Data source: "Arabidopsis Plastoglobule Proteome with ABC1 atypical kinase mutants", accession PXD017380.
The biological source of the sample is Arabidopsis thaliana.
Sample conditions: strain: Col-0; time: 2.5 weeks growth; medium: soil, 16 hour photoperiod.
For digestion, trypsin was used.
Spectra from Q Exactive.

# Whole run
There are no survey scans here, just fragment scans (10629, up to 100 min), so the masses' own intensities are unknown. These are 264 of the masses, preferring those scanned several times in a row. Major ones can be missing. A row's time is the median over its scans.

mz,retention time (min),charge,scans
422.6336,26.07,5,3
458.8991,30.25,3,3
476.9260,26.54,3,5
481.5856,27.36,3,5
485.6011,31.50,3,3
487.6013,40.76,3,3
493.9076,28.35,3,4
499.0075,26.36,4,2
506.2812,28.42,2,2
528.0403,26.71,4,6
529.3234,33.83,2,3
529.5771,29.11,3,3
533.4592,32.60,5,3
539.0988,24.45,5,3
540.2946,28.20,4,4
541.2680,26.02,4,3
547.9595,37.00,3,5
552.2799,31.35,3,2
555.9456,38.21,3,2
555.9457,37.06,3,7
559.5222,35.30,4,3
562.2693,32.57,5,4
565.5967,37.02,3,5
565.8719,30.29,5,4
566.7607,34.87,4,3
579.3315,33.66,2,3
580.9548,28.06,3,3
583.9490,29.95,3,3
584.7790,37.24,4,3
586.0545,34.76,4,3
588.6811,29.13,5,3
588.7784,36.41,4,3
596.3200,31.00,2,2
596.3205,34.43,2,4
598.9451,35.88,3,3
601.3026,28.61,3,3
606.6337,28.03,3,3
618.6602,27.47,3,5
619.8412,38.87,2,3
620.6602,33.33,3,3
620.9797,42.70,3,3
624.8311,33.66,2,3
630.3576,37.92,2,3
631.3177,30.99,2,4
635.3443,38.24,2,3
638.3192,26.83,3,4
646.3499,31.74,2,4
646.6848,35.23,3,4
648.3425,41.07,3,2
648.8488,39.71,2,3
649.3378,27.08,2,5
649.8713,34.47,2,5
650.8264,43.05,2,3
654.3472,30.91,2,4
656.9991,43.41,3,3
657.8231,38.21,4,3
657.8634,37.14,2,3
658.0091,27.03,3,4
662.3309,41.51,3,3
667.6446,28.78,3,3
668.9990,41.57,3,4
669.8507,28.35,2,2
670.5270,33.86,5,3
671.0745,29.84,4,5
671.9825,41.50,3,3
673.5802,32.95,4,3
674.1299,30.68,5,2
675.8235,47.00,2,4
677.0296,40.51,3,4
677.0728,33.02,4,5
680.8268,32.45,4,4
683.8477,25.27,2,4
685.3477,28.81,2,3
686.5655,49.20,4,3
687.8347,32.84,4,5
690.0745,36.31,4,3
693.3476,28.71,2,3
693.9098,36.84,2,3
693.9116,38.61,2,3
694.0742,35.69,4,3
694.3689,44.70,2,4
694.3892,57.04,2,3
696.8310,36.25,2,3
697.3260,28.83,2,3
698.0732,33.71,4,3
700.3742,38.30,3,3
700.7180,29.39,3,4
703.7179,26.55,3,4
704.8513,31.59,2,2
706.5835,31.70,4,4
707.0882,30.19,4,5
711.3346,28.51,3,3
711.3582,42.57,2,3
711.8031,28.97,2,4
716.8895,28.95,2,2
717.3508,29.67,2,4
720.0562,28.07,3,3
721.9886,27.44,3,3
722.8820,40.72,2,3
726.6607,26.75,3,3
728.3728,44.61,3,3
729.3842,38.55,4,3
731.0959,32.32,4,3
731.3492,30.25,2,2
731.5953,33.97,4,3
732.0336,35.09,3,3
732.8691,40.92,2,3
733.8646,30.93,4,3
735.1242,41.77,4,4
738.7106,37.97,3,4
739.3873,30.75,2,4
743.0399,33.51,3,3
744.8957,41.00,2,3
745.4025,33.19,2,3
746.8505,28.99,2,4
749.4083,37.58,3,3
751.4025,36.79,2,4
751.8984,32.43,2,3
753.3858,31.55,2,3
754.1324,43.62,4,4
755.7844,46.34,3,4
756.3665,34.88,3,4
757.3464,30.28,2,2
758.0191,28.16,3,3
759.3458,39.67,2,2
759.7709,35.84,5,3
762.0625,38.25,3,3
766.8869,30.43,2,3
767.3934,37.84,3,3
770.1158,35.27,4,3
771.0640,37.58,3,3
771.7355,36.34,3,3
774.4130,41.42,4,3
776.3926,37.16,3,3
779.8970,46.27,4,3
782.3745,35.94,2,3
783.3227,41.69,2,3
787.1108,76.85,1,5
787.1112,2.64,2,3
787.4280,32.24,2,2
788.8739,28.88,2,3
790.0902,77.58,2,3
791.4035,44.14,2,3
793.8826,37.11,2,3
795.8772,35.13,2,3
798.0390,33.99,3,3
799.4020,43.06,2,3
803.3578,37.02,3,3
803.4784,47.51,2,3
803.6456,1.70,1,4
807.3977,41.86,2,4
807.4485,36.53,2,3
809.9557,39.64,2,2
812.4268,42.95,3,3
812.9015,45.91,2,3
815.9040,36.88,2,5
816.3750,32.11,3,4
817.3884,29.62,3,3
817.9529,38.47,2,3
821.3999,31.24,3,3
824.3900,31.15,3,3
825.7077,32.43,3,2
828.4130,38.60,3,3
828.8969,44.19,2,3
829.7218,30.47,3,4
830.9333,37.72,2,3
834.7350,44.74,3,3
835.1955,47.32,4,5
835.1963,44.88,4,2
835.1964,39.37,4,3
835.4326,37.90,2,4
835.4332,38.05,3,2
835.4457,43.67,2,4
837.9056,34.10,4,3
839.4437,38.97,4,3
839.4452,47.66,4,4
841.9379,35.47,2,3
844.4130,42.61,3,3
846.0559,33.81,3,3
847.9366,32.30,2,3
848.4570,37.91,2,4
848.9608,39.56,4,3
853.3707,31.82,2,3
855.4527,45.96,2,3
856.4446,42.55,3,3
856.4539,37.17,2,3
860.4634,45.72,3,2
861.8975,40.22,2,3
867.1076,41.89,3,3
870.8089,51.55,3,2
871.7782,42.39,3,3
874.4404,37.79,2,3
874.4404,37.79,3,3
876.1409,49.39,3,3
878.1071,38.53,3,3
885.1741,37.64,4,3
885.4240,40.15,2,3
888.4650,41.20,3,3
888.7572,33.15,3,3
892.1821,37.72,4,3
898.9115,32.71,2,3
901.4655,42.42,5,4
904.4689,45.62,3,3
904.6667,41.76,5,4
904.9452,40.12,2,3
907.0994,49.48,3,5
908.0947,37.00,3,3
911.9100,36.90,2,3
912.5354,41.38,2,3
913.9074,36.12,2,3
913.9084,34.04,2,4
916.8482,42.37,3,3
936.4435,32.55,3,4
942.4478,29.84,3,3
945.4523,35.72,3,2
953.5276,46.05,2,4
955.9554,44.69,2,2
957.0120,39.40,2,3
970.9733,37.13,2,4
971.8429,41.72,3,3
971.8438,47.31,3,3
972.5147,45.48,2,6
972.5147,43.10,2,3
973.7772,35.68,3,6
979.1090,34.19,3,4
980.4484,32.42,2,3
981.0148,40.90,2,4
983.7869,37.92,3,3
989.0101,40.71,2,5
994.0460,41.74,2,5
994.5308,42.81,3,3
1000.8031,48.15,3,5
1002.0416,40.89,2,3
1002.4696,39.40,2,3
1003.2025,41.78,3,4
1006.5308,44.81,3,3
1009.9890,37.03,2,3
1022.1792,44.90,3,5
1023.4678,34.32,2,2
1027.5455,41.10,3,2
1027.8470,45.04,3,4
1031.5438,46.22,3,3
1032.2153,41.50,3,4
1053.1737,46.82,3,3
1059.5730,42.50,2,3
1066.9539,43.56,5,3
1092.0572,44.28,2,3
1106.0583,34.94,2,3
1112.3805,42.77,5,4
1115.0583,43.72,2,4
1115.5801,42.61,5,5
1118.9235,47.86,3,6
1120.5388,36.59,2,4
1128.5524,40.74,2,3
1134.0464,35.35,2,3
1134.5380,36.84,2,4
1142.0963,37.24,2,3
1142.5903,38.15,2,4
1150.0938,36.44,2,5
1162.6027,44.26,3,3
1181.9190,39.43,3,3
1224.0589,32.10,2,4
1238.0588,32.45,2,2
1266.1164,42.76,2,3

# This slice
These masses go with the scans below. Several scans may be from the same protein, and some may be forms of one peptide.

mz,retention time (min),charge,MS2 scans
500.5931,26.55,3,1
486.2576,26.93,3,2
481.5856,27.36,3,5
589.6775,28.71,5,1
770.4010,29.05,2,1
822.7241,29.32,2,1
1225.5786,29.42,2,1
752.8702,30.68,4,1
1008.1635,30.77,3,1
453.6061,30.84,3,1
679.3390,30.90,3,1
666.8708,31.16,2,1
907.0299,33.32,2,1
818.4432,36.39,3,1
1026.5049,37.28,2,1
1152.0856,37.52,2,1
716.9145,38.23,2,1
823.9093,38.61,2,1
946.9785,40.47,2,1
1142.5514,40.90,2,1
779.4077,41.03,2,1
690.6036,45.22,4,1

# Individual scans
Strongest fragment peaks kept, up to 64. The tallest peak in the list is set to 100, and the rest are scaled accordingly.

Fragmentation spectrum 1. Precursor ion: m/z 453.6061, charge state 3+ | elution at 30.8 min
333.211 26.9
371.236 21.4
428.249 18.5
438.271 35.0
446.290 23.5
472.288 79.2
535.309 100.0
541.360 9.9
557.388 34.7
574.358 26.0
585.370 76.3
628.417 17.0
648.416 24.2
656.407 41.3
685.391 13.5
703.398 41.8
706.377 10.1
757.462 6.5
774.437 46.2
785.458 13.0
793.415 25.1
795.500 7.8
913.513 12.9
Match: RTLTLAEQLVSK
ID confidence: 99%
Marked peaks: 333.211 -> y(3), 371.236 -> b(3), 428.249 -> int. QLVS, 446.290 -> y(4), 472.288 -> b(4), 574.358 -> y(5), 585.370 -> b(5), 628.417 -> a(6), 656.407 -> b(6), 685.391 -> y(6)-H2O, 703.398 -> y(6), 774.437 -> y(7), 785.458 -> b(7), 913.513 -> b(8)

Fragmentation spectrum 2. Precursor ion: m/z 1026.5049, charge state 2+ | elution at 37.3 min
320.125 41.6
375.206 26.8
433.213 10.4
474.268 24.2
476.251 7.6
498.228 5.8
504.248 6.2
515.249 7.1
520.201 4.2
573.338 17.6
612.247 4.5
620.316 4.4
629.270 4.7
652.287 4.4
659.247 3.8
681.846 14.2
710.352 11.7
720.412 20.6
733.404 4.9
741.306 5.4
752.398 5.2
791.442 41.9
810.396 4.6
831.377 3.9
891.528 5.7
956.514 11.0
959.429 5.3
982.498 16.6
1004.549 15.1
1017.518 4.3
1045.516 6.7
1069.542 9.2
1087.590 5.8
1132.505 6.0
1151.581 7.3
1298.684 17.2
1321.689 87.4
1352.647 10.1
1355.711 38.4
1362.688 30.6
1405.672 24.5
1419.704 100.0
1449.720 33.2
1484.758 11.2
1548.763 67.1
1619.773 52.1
Match: DGFIAEGPNM[Oxidation]NVAFVVNGGK
ID confidence: 90%
Marked peaks: 320.125 -> b(3), 375.206 -> y(4), 433.213 -> b(4), 474.268 -> y(5), 476.251 -> a(5), 504.248 -> b(5), 573.338 -> y(6), 681.846 -> y(13) 2+, 710.352 -> y(14) 2+, 720.412 -> y(7), 791.442 -> y(8), 810.396 -> y(16) 2+, 1004.549 -> y(10), 1087.590 -> y(11)-CH4SO, 1151.581 -> y(11), 1298.684 -> y(13)-CH4SO, 1355.711 -> y(14)-CH4SO, 1362.688 -> y(13), 1419.704 -> y(14), 1484.758 -> y(15)-CH4SO, 1548.763 -> y(15), 1619.773 -> y(16)

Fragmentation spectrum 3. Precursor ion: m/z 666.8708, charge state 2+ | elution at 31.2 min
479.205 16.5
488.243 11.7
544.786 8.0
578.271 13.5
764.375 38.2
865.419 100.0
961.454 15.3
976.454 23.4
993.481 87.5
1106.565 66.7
Match: ILIQTVSVSGC[Carbamidomethyl]R
ID confidence: 99%
Marked peaks: 479.205 -> y(4), 488.243 -> y(9)-H2O 2+, 544.786 -> y(10)-H2O 2+, 578.271 -> y(5), 764.375 -> y(7), 865.419 -> y(8), 976.454 -> y(9)-NH3, 993.481 -> y(9), 1106.565 -> y(10)

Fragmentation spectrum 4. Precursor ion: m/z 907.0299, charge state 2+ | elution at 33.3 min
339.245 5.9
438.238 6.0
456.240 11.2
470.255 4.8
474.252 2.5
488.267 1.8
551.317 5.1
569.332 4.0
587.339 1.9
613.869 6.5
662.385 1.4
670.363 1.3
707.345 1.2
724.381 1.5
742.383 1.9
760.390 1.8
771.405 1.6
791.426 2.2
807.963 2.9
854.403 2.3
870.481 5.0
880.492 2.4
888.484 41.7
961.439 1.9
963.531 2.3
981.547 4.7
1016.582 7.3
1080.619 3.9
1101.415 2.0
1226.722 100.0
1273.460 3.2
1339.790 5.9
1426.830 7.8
Match: VVTSSIPIKPPEFATVK
ID confidence: 90%
Marked peaks: 456.240 -> b(5)-H2O, 474.252 -> b(5), 569.332 -> b(6)-H2O, 587.339 -> b(6), 613.869 -> y(11) 2+, 662.385 -> int. PIKPPE, 791.426 -> y(7), 807.963 -> y(15) 2+, 870.481 -> y(8)-H2O, 888.484 -> y(8), 1016.582 -> y(9), 1226.722 -> y(11), 1339.790 -> y(12), 1426.830 -> y(13)

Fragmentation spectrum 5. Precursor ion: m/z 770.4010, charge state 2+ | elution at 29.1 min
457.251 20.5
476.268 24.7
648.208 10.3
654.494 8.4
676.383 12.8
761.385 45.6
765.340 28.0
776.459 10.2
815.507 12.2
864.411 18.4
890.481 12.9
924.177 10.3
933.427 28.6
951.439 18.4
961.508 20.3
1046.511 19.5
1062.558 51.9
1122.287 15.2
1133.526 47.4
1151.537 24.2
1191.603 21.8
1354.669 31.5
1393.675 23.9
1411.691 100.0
Match: KGYETADVSISLEK
ID confidence: 99%
Marked peaks: 476.268 -> y(4), 676.383 -> y(6), 761.385 -> prec-H2O 2+, 765.340 -> b(7), 864.411 -> b(8), 890.481 -> y(8), 933.427 -> b(9)-H2O, 951.439 -> b(9), 961.508 -> y(9), 1046.511 -> b(10)-H2O, 1062.558 -> y(10), 1133.526 -> b(11)-H2O, 1151.537 -> b(11), 1191.603 -> y(11), 1354.669 -> y(12), 1393.675 -> b(13), 1411.691 -> y(13)

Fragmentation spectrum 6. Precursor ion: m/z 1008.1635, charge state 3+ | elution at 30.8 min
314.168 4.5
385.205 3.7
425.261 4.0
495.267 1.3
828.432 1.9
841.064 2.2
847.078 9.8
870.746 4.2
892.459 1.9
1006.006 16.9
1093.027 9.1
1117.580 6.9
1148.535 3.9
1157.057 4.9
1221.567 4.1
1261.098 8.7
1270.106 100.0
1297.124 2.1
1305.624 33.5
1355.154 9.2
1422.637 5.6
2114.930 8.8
Match: VDVVAPEQC[Propionamide]PEEGRLPDAGPPSPADHLR
ID confidence: 40%
Marked peaks: 314.168 -> b(3), 425.261 -> y(3), 495.267 -> y(9) 2+, 828.432 -> y(16) 2+, 892.459 -> y(8), 1006.006 -> y(19) 2+, 1093.027 -> y(20) 2+, 1117.580 -> y(11), 1148.535 -> y(21)-NH3 2+, 1157.057 -> y(21) 2+, 1221.567 -> y(22) 2+, 1261.098 -> y(23)-H2O 2+, 1270.106 -> y(23) 2+, 1297.124 -> y(24)-NH3 2+, 1305.624 -> y(24) 2+, 1355.154 -> y(25) 2+

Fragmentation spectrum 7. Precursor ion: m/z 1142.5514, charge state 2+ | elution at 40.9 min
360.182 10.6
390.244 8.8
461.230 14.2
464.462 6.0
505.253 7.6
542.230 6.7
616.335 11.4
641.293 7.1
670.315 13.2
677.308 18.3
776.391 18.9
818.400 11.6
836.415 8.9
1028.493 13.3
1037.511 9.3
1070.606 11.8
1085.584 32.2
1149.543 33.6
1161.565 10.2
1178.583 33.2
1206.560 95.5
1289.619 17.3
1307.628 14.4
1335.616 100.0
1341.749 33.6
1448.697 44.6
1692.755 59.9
Match: LTYTLDEIEGPFEVGS[Formyl]DGSVK
ID confidence: 25%
Other possibilities: LTYTLDEIEGPFEVGSDGS[Formyl]VK (15%)
The fragments leave the site open.
Marked peaks for the leading candidate: 505.253 -> y(5), 677.308 -> y(7), 776.391 -> y(8), 818.400 -> b(7)-H2O, 836.415 -> b(7), 1149.543 -> y(11), 1206.560 -> y(12), 1335.616 -> y(13), 1448.697 -> y(14), 1692.755 -> y(16)

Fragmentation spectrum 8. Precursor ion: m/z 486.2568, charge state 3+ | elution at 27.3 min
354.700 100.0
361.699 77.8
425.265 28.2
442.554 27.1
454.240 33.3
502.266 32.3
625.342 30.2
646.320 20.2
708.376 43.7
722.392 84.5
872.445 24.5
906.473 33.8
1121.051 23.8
Match: unidentified

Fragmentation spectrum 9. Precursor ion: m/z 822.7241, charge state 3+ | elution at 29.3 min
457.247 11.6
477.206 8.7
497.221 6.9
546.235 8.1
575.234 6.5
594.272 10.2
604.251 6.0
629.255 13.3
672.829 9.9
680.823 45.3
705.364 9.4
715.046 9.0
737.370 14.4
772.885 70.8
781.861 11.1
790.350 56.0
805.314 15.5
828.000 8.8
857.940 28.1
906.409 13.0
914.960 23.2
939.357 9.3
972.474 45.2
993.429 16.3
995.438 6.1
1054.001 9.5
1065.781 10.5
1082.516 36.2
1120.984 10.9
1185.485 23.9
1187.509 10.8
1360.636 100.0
Match: GGSTGYDNAVALP[Oxidation]AGGRGDEEELSK
ID confidence: 35%
Marked peaks: 680.823 -> y(13) 2+, 737.370 -> y(14) 2+, 772.885 -> y(15) 2+, 805.314 -> b(9)-H2O, 857.940 -> y(17) 2+, 906.409 -> y(8), 914.960 -> y(18) 2+, 972.474 -> y(19) 2+, 993.429 -> b(11), 1054.001 -> y(20) 2+, 1082.516 -> y(21) 2+, 1360.636 -> y(13)

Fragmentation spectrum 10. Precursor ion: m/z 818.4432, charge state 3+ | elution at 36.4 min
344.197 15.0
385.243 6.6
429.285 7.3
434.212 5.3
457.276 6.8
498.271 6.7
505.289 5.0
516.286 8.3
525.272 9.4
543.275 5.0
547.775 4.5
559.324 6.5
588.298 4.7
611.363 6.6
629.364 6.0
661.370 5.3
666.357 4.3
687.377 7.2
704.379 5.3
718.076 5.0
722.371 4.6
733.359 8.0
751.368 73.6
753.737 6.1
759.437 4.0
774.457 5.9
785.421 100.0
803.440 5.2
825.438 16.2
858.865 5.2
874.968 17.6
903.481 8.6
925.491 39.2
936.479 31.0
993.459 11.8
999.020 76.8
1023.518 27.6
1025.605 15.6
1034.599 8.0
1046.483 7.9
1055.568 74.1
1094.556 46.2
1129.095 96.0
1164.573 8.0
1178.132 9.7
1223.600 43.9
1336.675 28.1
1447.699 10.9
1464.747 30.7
Match: VPFLFTVK[Carbamidomethyl]QLEASGKPESFSGK
ID confidence: 90%
Marked peaks: 344.197 -> b(3), 429.285 -> a(4), 457.276 -> b(4), 525.272 -> y(5), 547.775 -> y(11) 2+, 559.324 -> b(9) 2+, 687.377 -> b(6)-H2O, 733.359 -> y(7)-H2O, 751.368 -> y(7), 759.437 -> b(13) 2+, 785.421 -> y(21) 3+, 825.438 -> y(15) 2+, 874.968 -> y(16) 2+, 925.491 -> y(17) 2+, 936.479 -> y(9), 999.020 -> y(18) 2+, 1023.518 -> y(10), 1055.568 -> y(19) 2+, 1094.556 -> y(11), 1129.095 -> y(20) 2+, 1223.600 -> y(12), 1336.675 -> y(13), 1447.699 -> y(14)-NH3, 1464.747 -> y(14)

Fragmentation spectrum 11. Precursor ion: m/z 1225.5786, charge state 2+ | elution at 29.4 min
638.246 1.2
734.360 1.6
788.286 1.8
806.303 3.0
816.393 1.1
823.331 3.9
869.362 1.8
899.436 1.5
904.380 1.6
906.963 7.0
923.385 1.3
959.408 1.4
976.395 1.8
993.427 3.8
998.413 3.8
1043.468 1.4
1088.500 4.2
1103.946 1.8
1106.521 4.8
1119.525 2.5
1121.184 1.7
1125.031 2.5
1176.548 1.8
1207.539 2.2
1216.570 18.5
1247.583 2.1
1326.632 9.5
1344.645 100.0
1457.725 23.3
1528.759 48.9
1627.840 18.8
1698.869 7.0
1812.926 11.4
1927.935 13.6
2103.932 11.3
Match: GGSTGYDNAVALPAGGRGDEEELSK
ID confidence: 99%
Marked peaks: 638.246 -> b(7), 734.360 -> y(6), 806.303 -> b(9)-NH3, 823.331 -> b(9), 904.380 -> b(10)-H2O, 906.963 -> y(18) 2+, 976.395 -> b(11)-NH3, 993.427 -> b(11), 1043.468 -> b(22)-H2O 2+, 1088.500 -> b(12)-H2O, 1106.521 -> b(12), 1119.525 -> y(10), 1125.031 -> y(22) 2+, 1176.548 -> y(11), 1216.570 -> prec-H2O 2+, 1247.583 -> y(12), 1326.632 -> y(13)-H2O, 1344.645 -> y(13), 1457.725 -> y(14), 1528.759 -> y(15), 1627.840 -> y(16), 1698.869 -> y(17), 1812.926 -> y(18), 1927.935 -> y(19), 2103.932 -> b(22)

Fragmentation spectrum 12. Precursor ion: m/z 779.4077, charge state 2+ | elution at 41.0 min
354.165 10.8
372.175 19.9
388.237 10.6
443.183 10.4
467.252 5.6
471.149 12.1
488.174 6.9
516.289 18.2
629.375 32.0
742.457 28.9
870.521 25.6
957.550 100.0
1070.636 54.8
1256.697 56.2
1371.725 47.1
Match: WDGELSQLLQNVR
ID confidence: 99%
Marked peaks: 388.237 -> y(3), 488.174 -> b(4), 516.289 -> y(4), 629.375 -> y(5), 742.457 -> y(6), 870.521 -> y(7), 957.550 -> y(8), 1070.636 -> y(9), 1256.697 -> y(11), 1371.725 -> y(12)

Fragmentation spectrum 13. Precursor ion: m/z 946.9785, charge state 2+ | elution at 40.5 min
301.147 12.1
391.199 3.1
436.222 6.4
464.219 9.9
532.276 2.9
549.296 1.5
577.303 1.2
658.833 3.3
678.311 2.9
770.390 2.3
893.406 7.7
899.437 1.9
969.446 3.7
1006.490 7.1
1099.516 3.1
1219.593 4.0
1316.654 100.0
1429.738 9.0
Match: SVNYLPNVLSQMEAEAK
ID confidence: 90%
Marked peaks: 301.147 -> b(3), 391.199 -> int. NYL, 436.222 -> a(4), 464.219 -> b(4), 577.303 -> b(5), 658.833 -> y(12) 2+, 678.311 -> y(6), 770.390 -> b(7)-H2O, 893.406 -> y(8), 1006.490 -> y(9), 1219.593 -> y(11), 1316.654 -> y(12), 1429.738 -> y(13)

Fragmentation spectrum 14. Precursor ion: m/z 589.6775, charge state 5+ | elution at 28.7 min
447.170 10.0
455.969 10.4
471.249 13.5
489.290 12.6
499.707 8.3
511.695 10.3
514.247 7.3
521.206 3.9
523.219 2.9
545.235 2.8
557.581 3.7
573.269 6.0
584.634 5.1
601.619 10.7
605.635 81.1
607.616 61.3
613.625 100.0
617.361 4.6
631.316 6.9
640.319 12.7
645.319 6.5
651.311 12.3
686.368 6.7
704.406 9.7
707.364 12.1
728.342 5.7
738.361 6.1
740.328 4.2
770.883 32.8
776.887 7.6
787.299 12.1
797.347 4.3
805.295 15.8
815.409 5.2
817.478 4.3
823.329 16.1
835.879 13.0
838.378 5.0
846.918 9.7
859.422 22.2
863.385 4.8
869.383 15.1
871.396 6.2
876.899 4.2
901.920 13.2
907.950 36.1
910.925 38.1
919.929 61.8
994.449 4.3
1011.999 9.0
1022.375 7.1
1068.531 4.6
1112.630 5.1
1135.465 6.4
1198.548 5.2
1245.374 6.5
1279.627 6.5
Match: GGSTGYDNAVALPAGGRGDEEELSKENVK + an aluminium ion in place of three protons (+23.958 Da) (site open)
ID confidence: 40%
Marked peaks: 471.249 -> y(4)-H2O, 523.219 -> b(6), 557.581 -> y(15) 3+, 613.625 -> y(17) 3+, 617.361 -> y(5), 651.311 -> y(18) 3+, 704.406 -> y(6), 805.295 -> b(9)-H2O, 817.478 -> y(7), 823.329 -> b(9), 835.879 -> y(15) 2+, 871.396 -> y(16) 2+, 910.925 -> y(17)-H2O 2+, 919.929 -> y(17) 2+, 1011.999 -> y(19) 2+

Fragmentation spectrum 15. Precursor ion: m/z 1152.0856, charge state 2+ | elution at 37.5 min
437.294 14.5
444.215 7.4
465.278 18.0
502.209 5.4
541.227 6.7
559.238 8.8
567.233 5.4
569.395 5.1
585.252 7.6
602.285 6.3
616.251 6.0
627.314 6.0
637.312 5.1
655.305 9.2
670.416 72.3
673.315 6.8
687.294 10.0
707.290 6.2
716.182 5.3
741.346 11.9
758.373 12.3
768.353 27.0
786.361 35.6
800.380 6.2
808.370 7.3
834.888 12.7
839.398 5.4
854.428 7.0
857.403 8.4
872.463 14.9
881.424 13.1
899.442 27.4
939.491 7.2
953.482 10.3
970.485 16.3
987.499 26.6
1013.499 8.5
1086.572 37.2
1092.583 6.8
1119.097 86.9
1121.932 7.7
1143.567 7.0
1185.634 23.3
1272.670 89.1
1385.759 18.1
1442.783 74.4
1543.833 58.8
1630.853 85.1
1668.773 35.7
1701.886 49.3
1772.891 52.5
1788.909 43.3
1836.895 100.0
Match: SLADQSASTGISVVDSDPIDVVK
ID confidence: 99%
Marked peaks: 585.252 -> b(6)-NH3, 602.285 -> b(6), 655.305 -> b(7)-H2O, 670.416 -> y(6), 673.315 -> b(7), 872.463 -> y(8), 970.485 -> y(9)-NH3, 987.499 -> y(9), 1013.499 -> b(11)-H2O, 1086.572 -> y(10), 1143.567 -> prec-NH3 2+, 1185.634 -> y(11), 1272.670 -> y(12), 1385.759 -> y(13), 1442.783 -> y(14), 1543.833 -> y(15), 1630.853 -> y(16), 1701.886 -> y(17), 1788.909 -> y(18)

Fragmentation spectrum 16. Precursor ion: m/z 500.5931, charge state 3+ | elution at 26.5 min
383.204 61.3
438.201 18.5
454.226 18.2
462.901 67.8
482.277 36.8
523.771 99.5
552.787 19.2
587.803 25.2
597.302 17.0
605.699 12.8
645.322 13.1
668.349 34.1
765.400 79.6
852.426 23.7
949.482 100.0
Match: LPDAGPPSPADH[Carbamidomethyl]LR
ID confidence: 70%
Marked peaks: 383.204 -> y(6) 2+, 454.226 -> b(5), 482.277 -> y(3), 523.771 -> y(9) 2+, 587.803 -> y(11) 2+, 597.302 -> y(4), 645.322 -> y(12) 2+, 668.349 -> y(5), 765.400 -> y(6), 852.426 -> y(7), 949.482 -> y(8)

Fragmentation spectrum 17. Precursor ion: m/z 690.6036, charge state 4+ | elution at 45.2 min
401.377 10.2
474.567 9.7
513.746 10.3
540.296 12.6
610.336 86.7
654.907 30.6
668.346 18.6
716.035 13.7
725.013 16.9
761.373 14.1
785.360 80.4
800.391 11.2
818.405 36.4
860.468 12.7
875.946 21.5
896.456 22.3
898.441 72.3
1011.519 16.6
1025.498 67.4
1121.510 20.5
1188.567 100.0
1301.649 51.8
Match: GHGVFDTALIINGYLYELDQHLDR
ID confidence: 90%
Marked peaks: 540.296 -> y(4), 668.346 -> y(5), 761.373 -> y(12) 2+, 785.360 -> b(8), 818.405 -> y(13) 2+, 896.456 -> y(7), 898.441 -> b(9), 1011.519 -> b(10), 1025.498 -> y(8), 1188.567 -> y(9), 1301.649 -> y(10)

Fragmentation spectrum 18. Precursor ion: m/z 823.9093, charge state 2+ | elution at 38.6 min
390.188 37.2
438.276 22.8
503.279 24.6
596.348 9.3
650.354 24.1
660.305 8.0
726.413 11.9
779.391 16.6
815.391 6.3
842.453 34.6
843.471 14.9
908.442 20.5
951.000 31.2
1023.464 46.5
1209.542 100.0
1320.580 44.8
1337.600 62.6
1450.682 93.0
Match: PVIQWDEEFIGEGK
ID confidence: 99%
Marked peaks: 438.276 -> b(4), 503.279 -> y(5), 650.354 -> y(6), 660.305 -> y(11)-H2O 2+, 779.391 -> y(7), 815.391 -> prec-NH3 2+, 908.442 -> y(8), 1023.464 -> y(9), 1209.542 -> y(10), 1320.580 -> y(11)-NH3, 1337.600 -> y(11), 1450.682 -> y(12)

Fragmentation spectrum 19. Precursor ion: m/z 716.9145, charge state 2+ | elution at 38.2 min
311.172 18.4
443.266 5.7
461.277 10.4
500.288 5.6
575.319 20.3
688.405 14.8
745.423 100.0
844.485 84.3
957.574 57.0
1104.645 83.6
Match: GASIFLVGINNSIK
ID confidence: 99%
Marked peaks: 311.172 -> b(4)-H2O, 443.266 -> y(4)-H2O, 461.277 -> y(4), 575.319 -> y(5), 688.405 -> b(7), 745.423 -> b(8), 844.485 -> y(8), 957.574 -> y(9), 1104.645 -> y(10)

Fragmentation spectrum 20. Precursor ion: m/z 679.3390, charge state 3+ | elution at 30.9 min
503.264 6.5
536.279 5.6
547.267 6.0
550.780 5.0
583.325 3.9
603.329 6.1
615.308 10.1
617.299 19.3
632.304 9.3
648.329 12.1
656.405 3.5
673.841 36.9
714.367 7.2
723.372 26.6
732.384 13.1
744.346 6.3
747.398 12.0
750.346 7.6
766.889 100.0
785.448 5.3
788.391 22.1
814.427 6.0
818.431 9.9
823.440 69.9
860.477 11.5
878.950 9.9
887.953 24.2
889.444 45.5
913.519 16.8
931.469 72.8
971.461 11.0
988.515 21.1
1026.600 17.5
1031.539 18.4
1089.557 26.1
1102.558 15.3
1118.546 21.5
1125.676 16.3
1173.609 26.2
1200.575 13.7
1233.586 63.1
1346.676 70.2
Match: SSSELSVLDEEKEEEVVK
ID confidence: 99%
Marked peaks: 550.780 -> y(9)-H2O 2+, 603.329 -> y(5), 617.299 -> y(10) 2+, 673.841 -> y(11) 2+, 714.367 -> y(6)-H2O, 723.372 -> y(12) 2+, 732.384 -> y(6), 766.889 -> y(13) 2+, 814.427 -> y(14)-H2O 2+, 823.440 -> y(14) 2+, 860.477 -> y(7), 878.950 -> y(15)-H2O 2+, 887.953 -> y(15) 2+, 931.469 -> y(16) 2+, 1118.546 -> y(9), 1233.586 -> y(10), 1346.676 -> y(11)

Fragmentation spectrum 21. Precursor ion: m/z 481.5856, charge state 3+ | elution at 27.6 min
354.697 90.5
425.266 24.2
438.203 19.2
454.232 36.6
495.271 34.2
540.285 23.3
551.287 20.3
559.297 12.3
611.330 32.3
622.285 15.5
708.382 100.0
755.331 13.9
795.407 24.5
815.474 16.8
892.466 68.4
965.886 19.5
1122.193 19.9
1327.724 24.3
Match: LPDAGPPSPADHLR
ID confidence: 99%
Marked peaks: 354.697 -> y(6) 2+, 425.266 -> y(3), 438.203 -> int. PDAGP, 454.232 -> b(5), 495.271 -> y(9) 2+, 540.285 -> y(4), 551.287 -> b(6), 559.297 -> y(11) 2+, 611.330 -> y(5), 708.382 -> y(6), 795.407 -> y(7), 892.466 -> y(8)

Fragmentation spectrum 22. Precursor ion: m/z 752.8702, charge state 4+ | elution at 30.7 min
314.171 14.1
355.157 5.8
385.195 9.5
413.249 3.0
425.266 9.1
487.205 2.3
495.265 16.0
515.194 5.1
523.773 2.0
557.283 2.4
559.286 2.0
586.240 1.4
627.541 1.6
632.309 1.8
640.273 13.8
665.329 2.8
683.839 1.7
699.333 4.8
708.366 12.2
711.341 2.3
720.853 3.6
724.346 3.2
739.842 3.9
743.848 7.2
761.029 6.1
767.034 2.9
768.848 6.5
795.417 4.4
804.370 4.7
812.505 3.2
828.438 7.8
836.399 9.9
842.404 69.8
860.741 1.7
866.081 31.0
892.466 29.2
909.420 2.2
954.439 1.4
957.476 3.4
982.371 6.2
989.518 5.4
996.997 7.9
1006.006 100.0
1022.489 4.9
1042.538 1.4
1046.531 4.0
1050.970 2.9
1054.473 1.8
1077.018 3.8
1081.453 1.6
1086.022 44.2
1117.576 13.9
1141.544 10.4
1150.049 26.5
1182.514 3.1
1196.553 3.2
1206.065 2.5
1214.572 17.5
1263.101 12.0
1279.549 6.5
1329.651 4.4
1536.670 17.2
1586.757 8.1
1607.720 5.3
Compared with scan 21, this peptide measures about 1565.72 Da heavier. The peaks in common include scan 21's y(3), y(7), y(8), y(9) 2+ and y(11) 2+.
Match: VDVVAPEQC[Carbamidomethyl]PEEGRLPDAGPPSPADHLR
ID confidence: 99%
Marked peaks: 314.171 -> b(3), 425.266 -> y(3), 495.265 -> y(9) 2+, 515.194 -> int. PEQC[Carbamidomethyl], 523.773 -> y(10) 2+, 559.286 -> y(11) 2+, 665.329 -> y(13) 2+, 724.346 -> y(20) 3+, 767.034 -> y(21) 3+, 795.417 -> y(7), 828.438 -> y(16) 2+, 842.404 -> y(23) 3+, 866.081 -> y(24) 3+, 892.466 -> y(8), 957.476 -> y(18) 2+, 989.518 -> y(9), 996.997 -> y(19)-H2O 2+, 1006.006 -> y(19) 2+, 1046.531 -> y(10), 1077.018 -> y(20)-H2O 2+, 1086.022 -> y(20) 2+, 1117.576 -> y(11), 1141.544 -> y(21)-NH3 2+, 1150.049 -> y(21) 2+, 1206.065 -> y(22)-NH3 2+, 1214.572 -> y(22) 2+, 1263.101 -> y(23) 2+, 1329.651 -> y(13)

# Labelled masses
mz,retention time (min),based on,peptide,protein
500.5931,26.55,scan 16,LPDAGPPSPADH[Carbamidomethyl]LR (uncertain),"APXT, if the peptide is right"
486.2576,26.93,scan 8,not assigned,-
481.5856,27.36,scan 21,LPDAGPPSPADHLR,APXT
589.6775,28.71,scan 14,GGSTGYDNAVALPAGGRGDEEELSKENVK with an aluminium ion in place of three protons (+23.958 Da) (unlocalised) (only a guess),"PSBO2, if the peptide is right"
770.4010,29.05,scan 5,KGYETADVSISLEK,SKL1
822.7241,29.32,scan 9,GGSTGYDNAVALP[Oxidation]AGGRGDEEELSK (only a guess),"PSBO2, if the peptide is right"
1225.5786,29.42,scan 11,GGSTGYDNAVALPAGGRGDEEELSK,PSBO2
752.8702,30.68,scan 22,VDVVAPEQC[Carbamidomethyl]PEEGRLPDAGPPSPADHLR,APXT
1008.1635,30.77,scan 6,VDVVAPEQC[Propionamide]PEEGRLPDAGPPSPADHLR (only a guess),"APXT, if the peptide is right"
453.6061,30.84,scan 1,RTLTLAEQLVSK,DAAT
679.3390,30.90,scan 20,SSSELSVLDEEKEEEVVK,Pyruvate dehydrogenase E1 component subunit alpha (A0A7G2DRX4)
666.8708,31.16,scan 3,ILIQTVSVSGC[Carbamidomethyl]R,DAAT
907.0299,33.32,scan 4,VVTSSIPIKPPEFATVK,DAAT
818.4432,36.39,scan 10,VPFLFTVK[Carbamidomethyl]QLEASGKPESFSGK,PSBO2
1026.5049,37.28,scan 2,DGFIAEGPNM[Oxidation]NVAFVVNGGK,DAAT
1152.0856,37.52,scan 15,SLADQSASTGISVVDSDPIDVVK,SKL1
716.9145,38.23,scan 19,GASIFLVGINNSIK,SKL1
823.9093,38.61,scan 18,PVIQWDEEFIGEGK,DAAT
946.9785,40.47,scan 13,SVNYLPNVLSQMEAEAK,DAAT
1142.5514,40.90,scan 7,LTYTLDEIEGPFEVGS[Formyl]DGSVK (only a guess),"PSBO2, if the peptide is right"
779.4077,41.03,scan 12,WDGELSQLLQNVR,HO1
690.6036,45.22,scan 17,GHGVFDTALIINGYLYELDQHLDR,DAAT

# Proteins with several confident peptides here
- Scans 1, 2, 3, 4, 13, 17 and 18: 7 peptides of D-amino-acid transaminase, chloroplastic (DAAT, Q8L493). These scans cover residues 105-128, 150-161, 206-239, 250-269, 287-298 and 331-344 of its 373 residues.
- Scans 5, 15 and 19: 3 peptides of Probable inactive shikimate kinase like 1, chloroplastic (SKL1, Q9LW20). These scans cover residues 55-77, 89-102 and 224-237 of its 280 residues.
- Scans 10 and 11: 2 peptides of Oxygen-evolving enhancer protein 1-2, chloroplastic (PSBO2, Q9S841). These scans cover residues 208-229 and 247-271 of its 331 residues. Scans 7, 9 and 14 may belong here too.
- Scans 21 and 22: 2 peptides of L-ascorbate peroxidase T, chloroplastic (APXT, Q42593). These scans cover residues 194-221 of its 426 residues. Scans 6 and 16 may belong here too.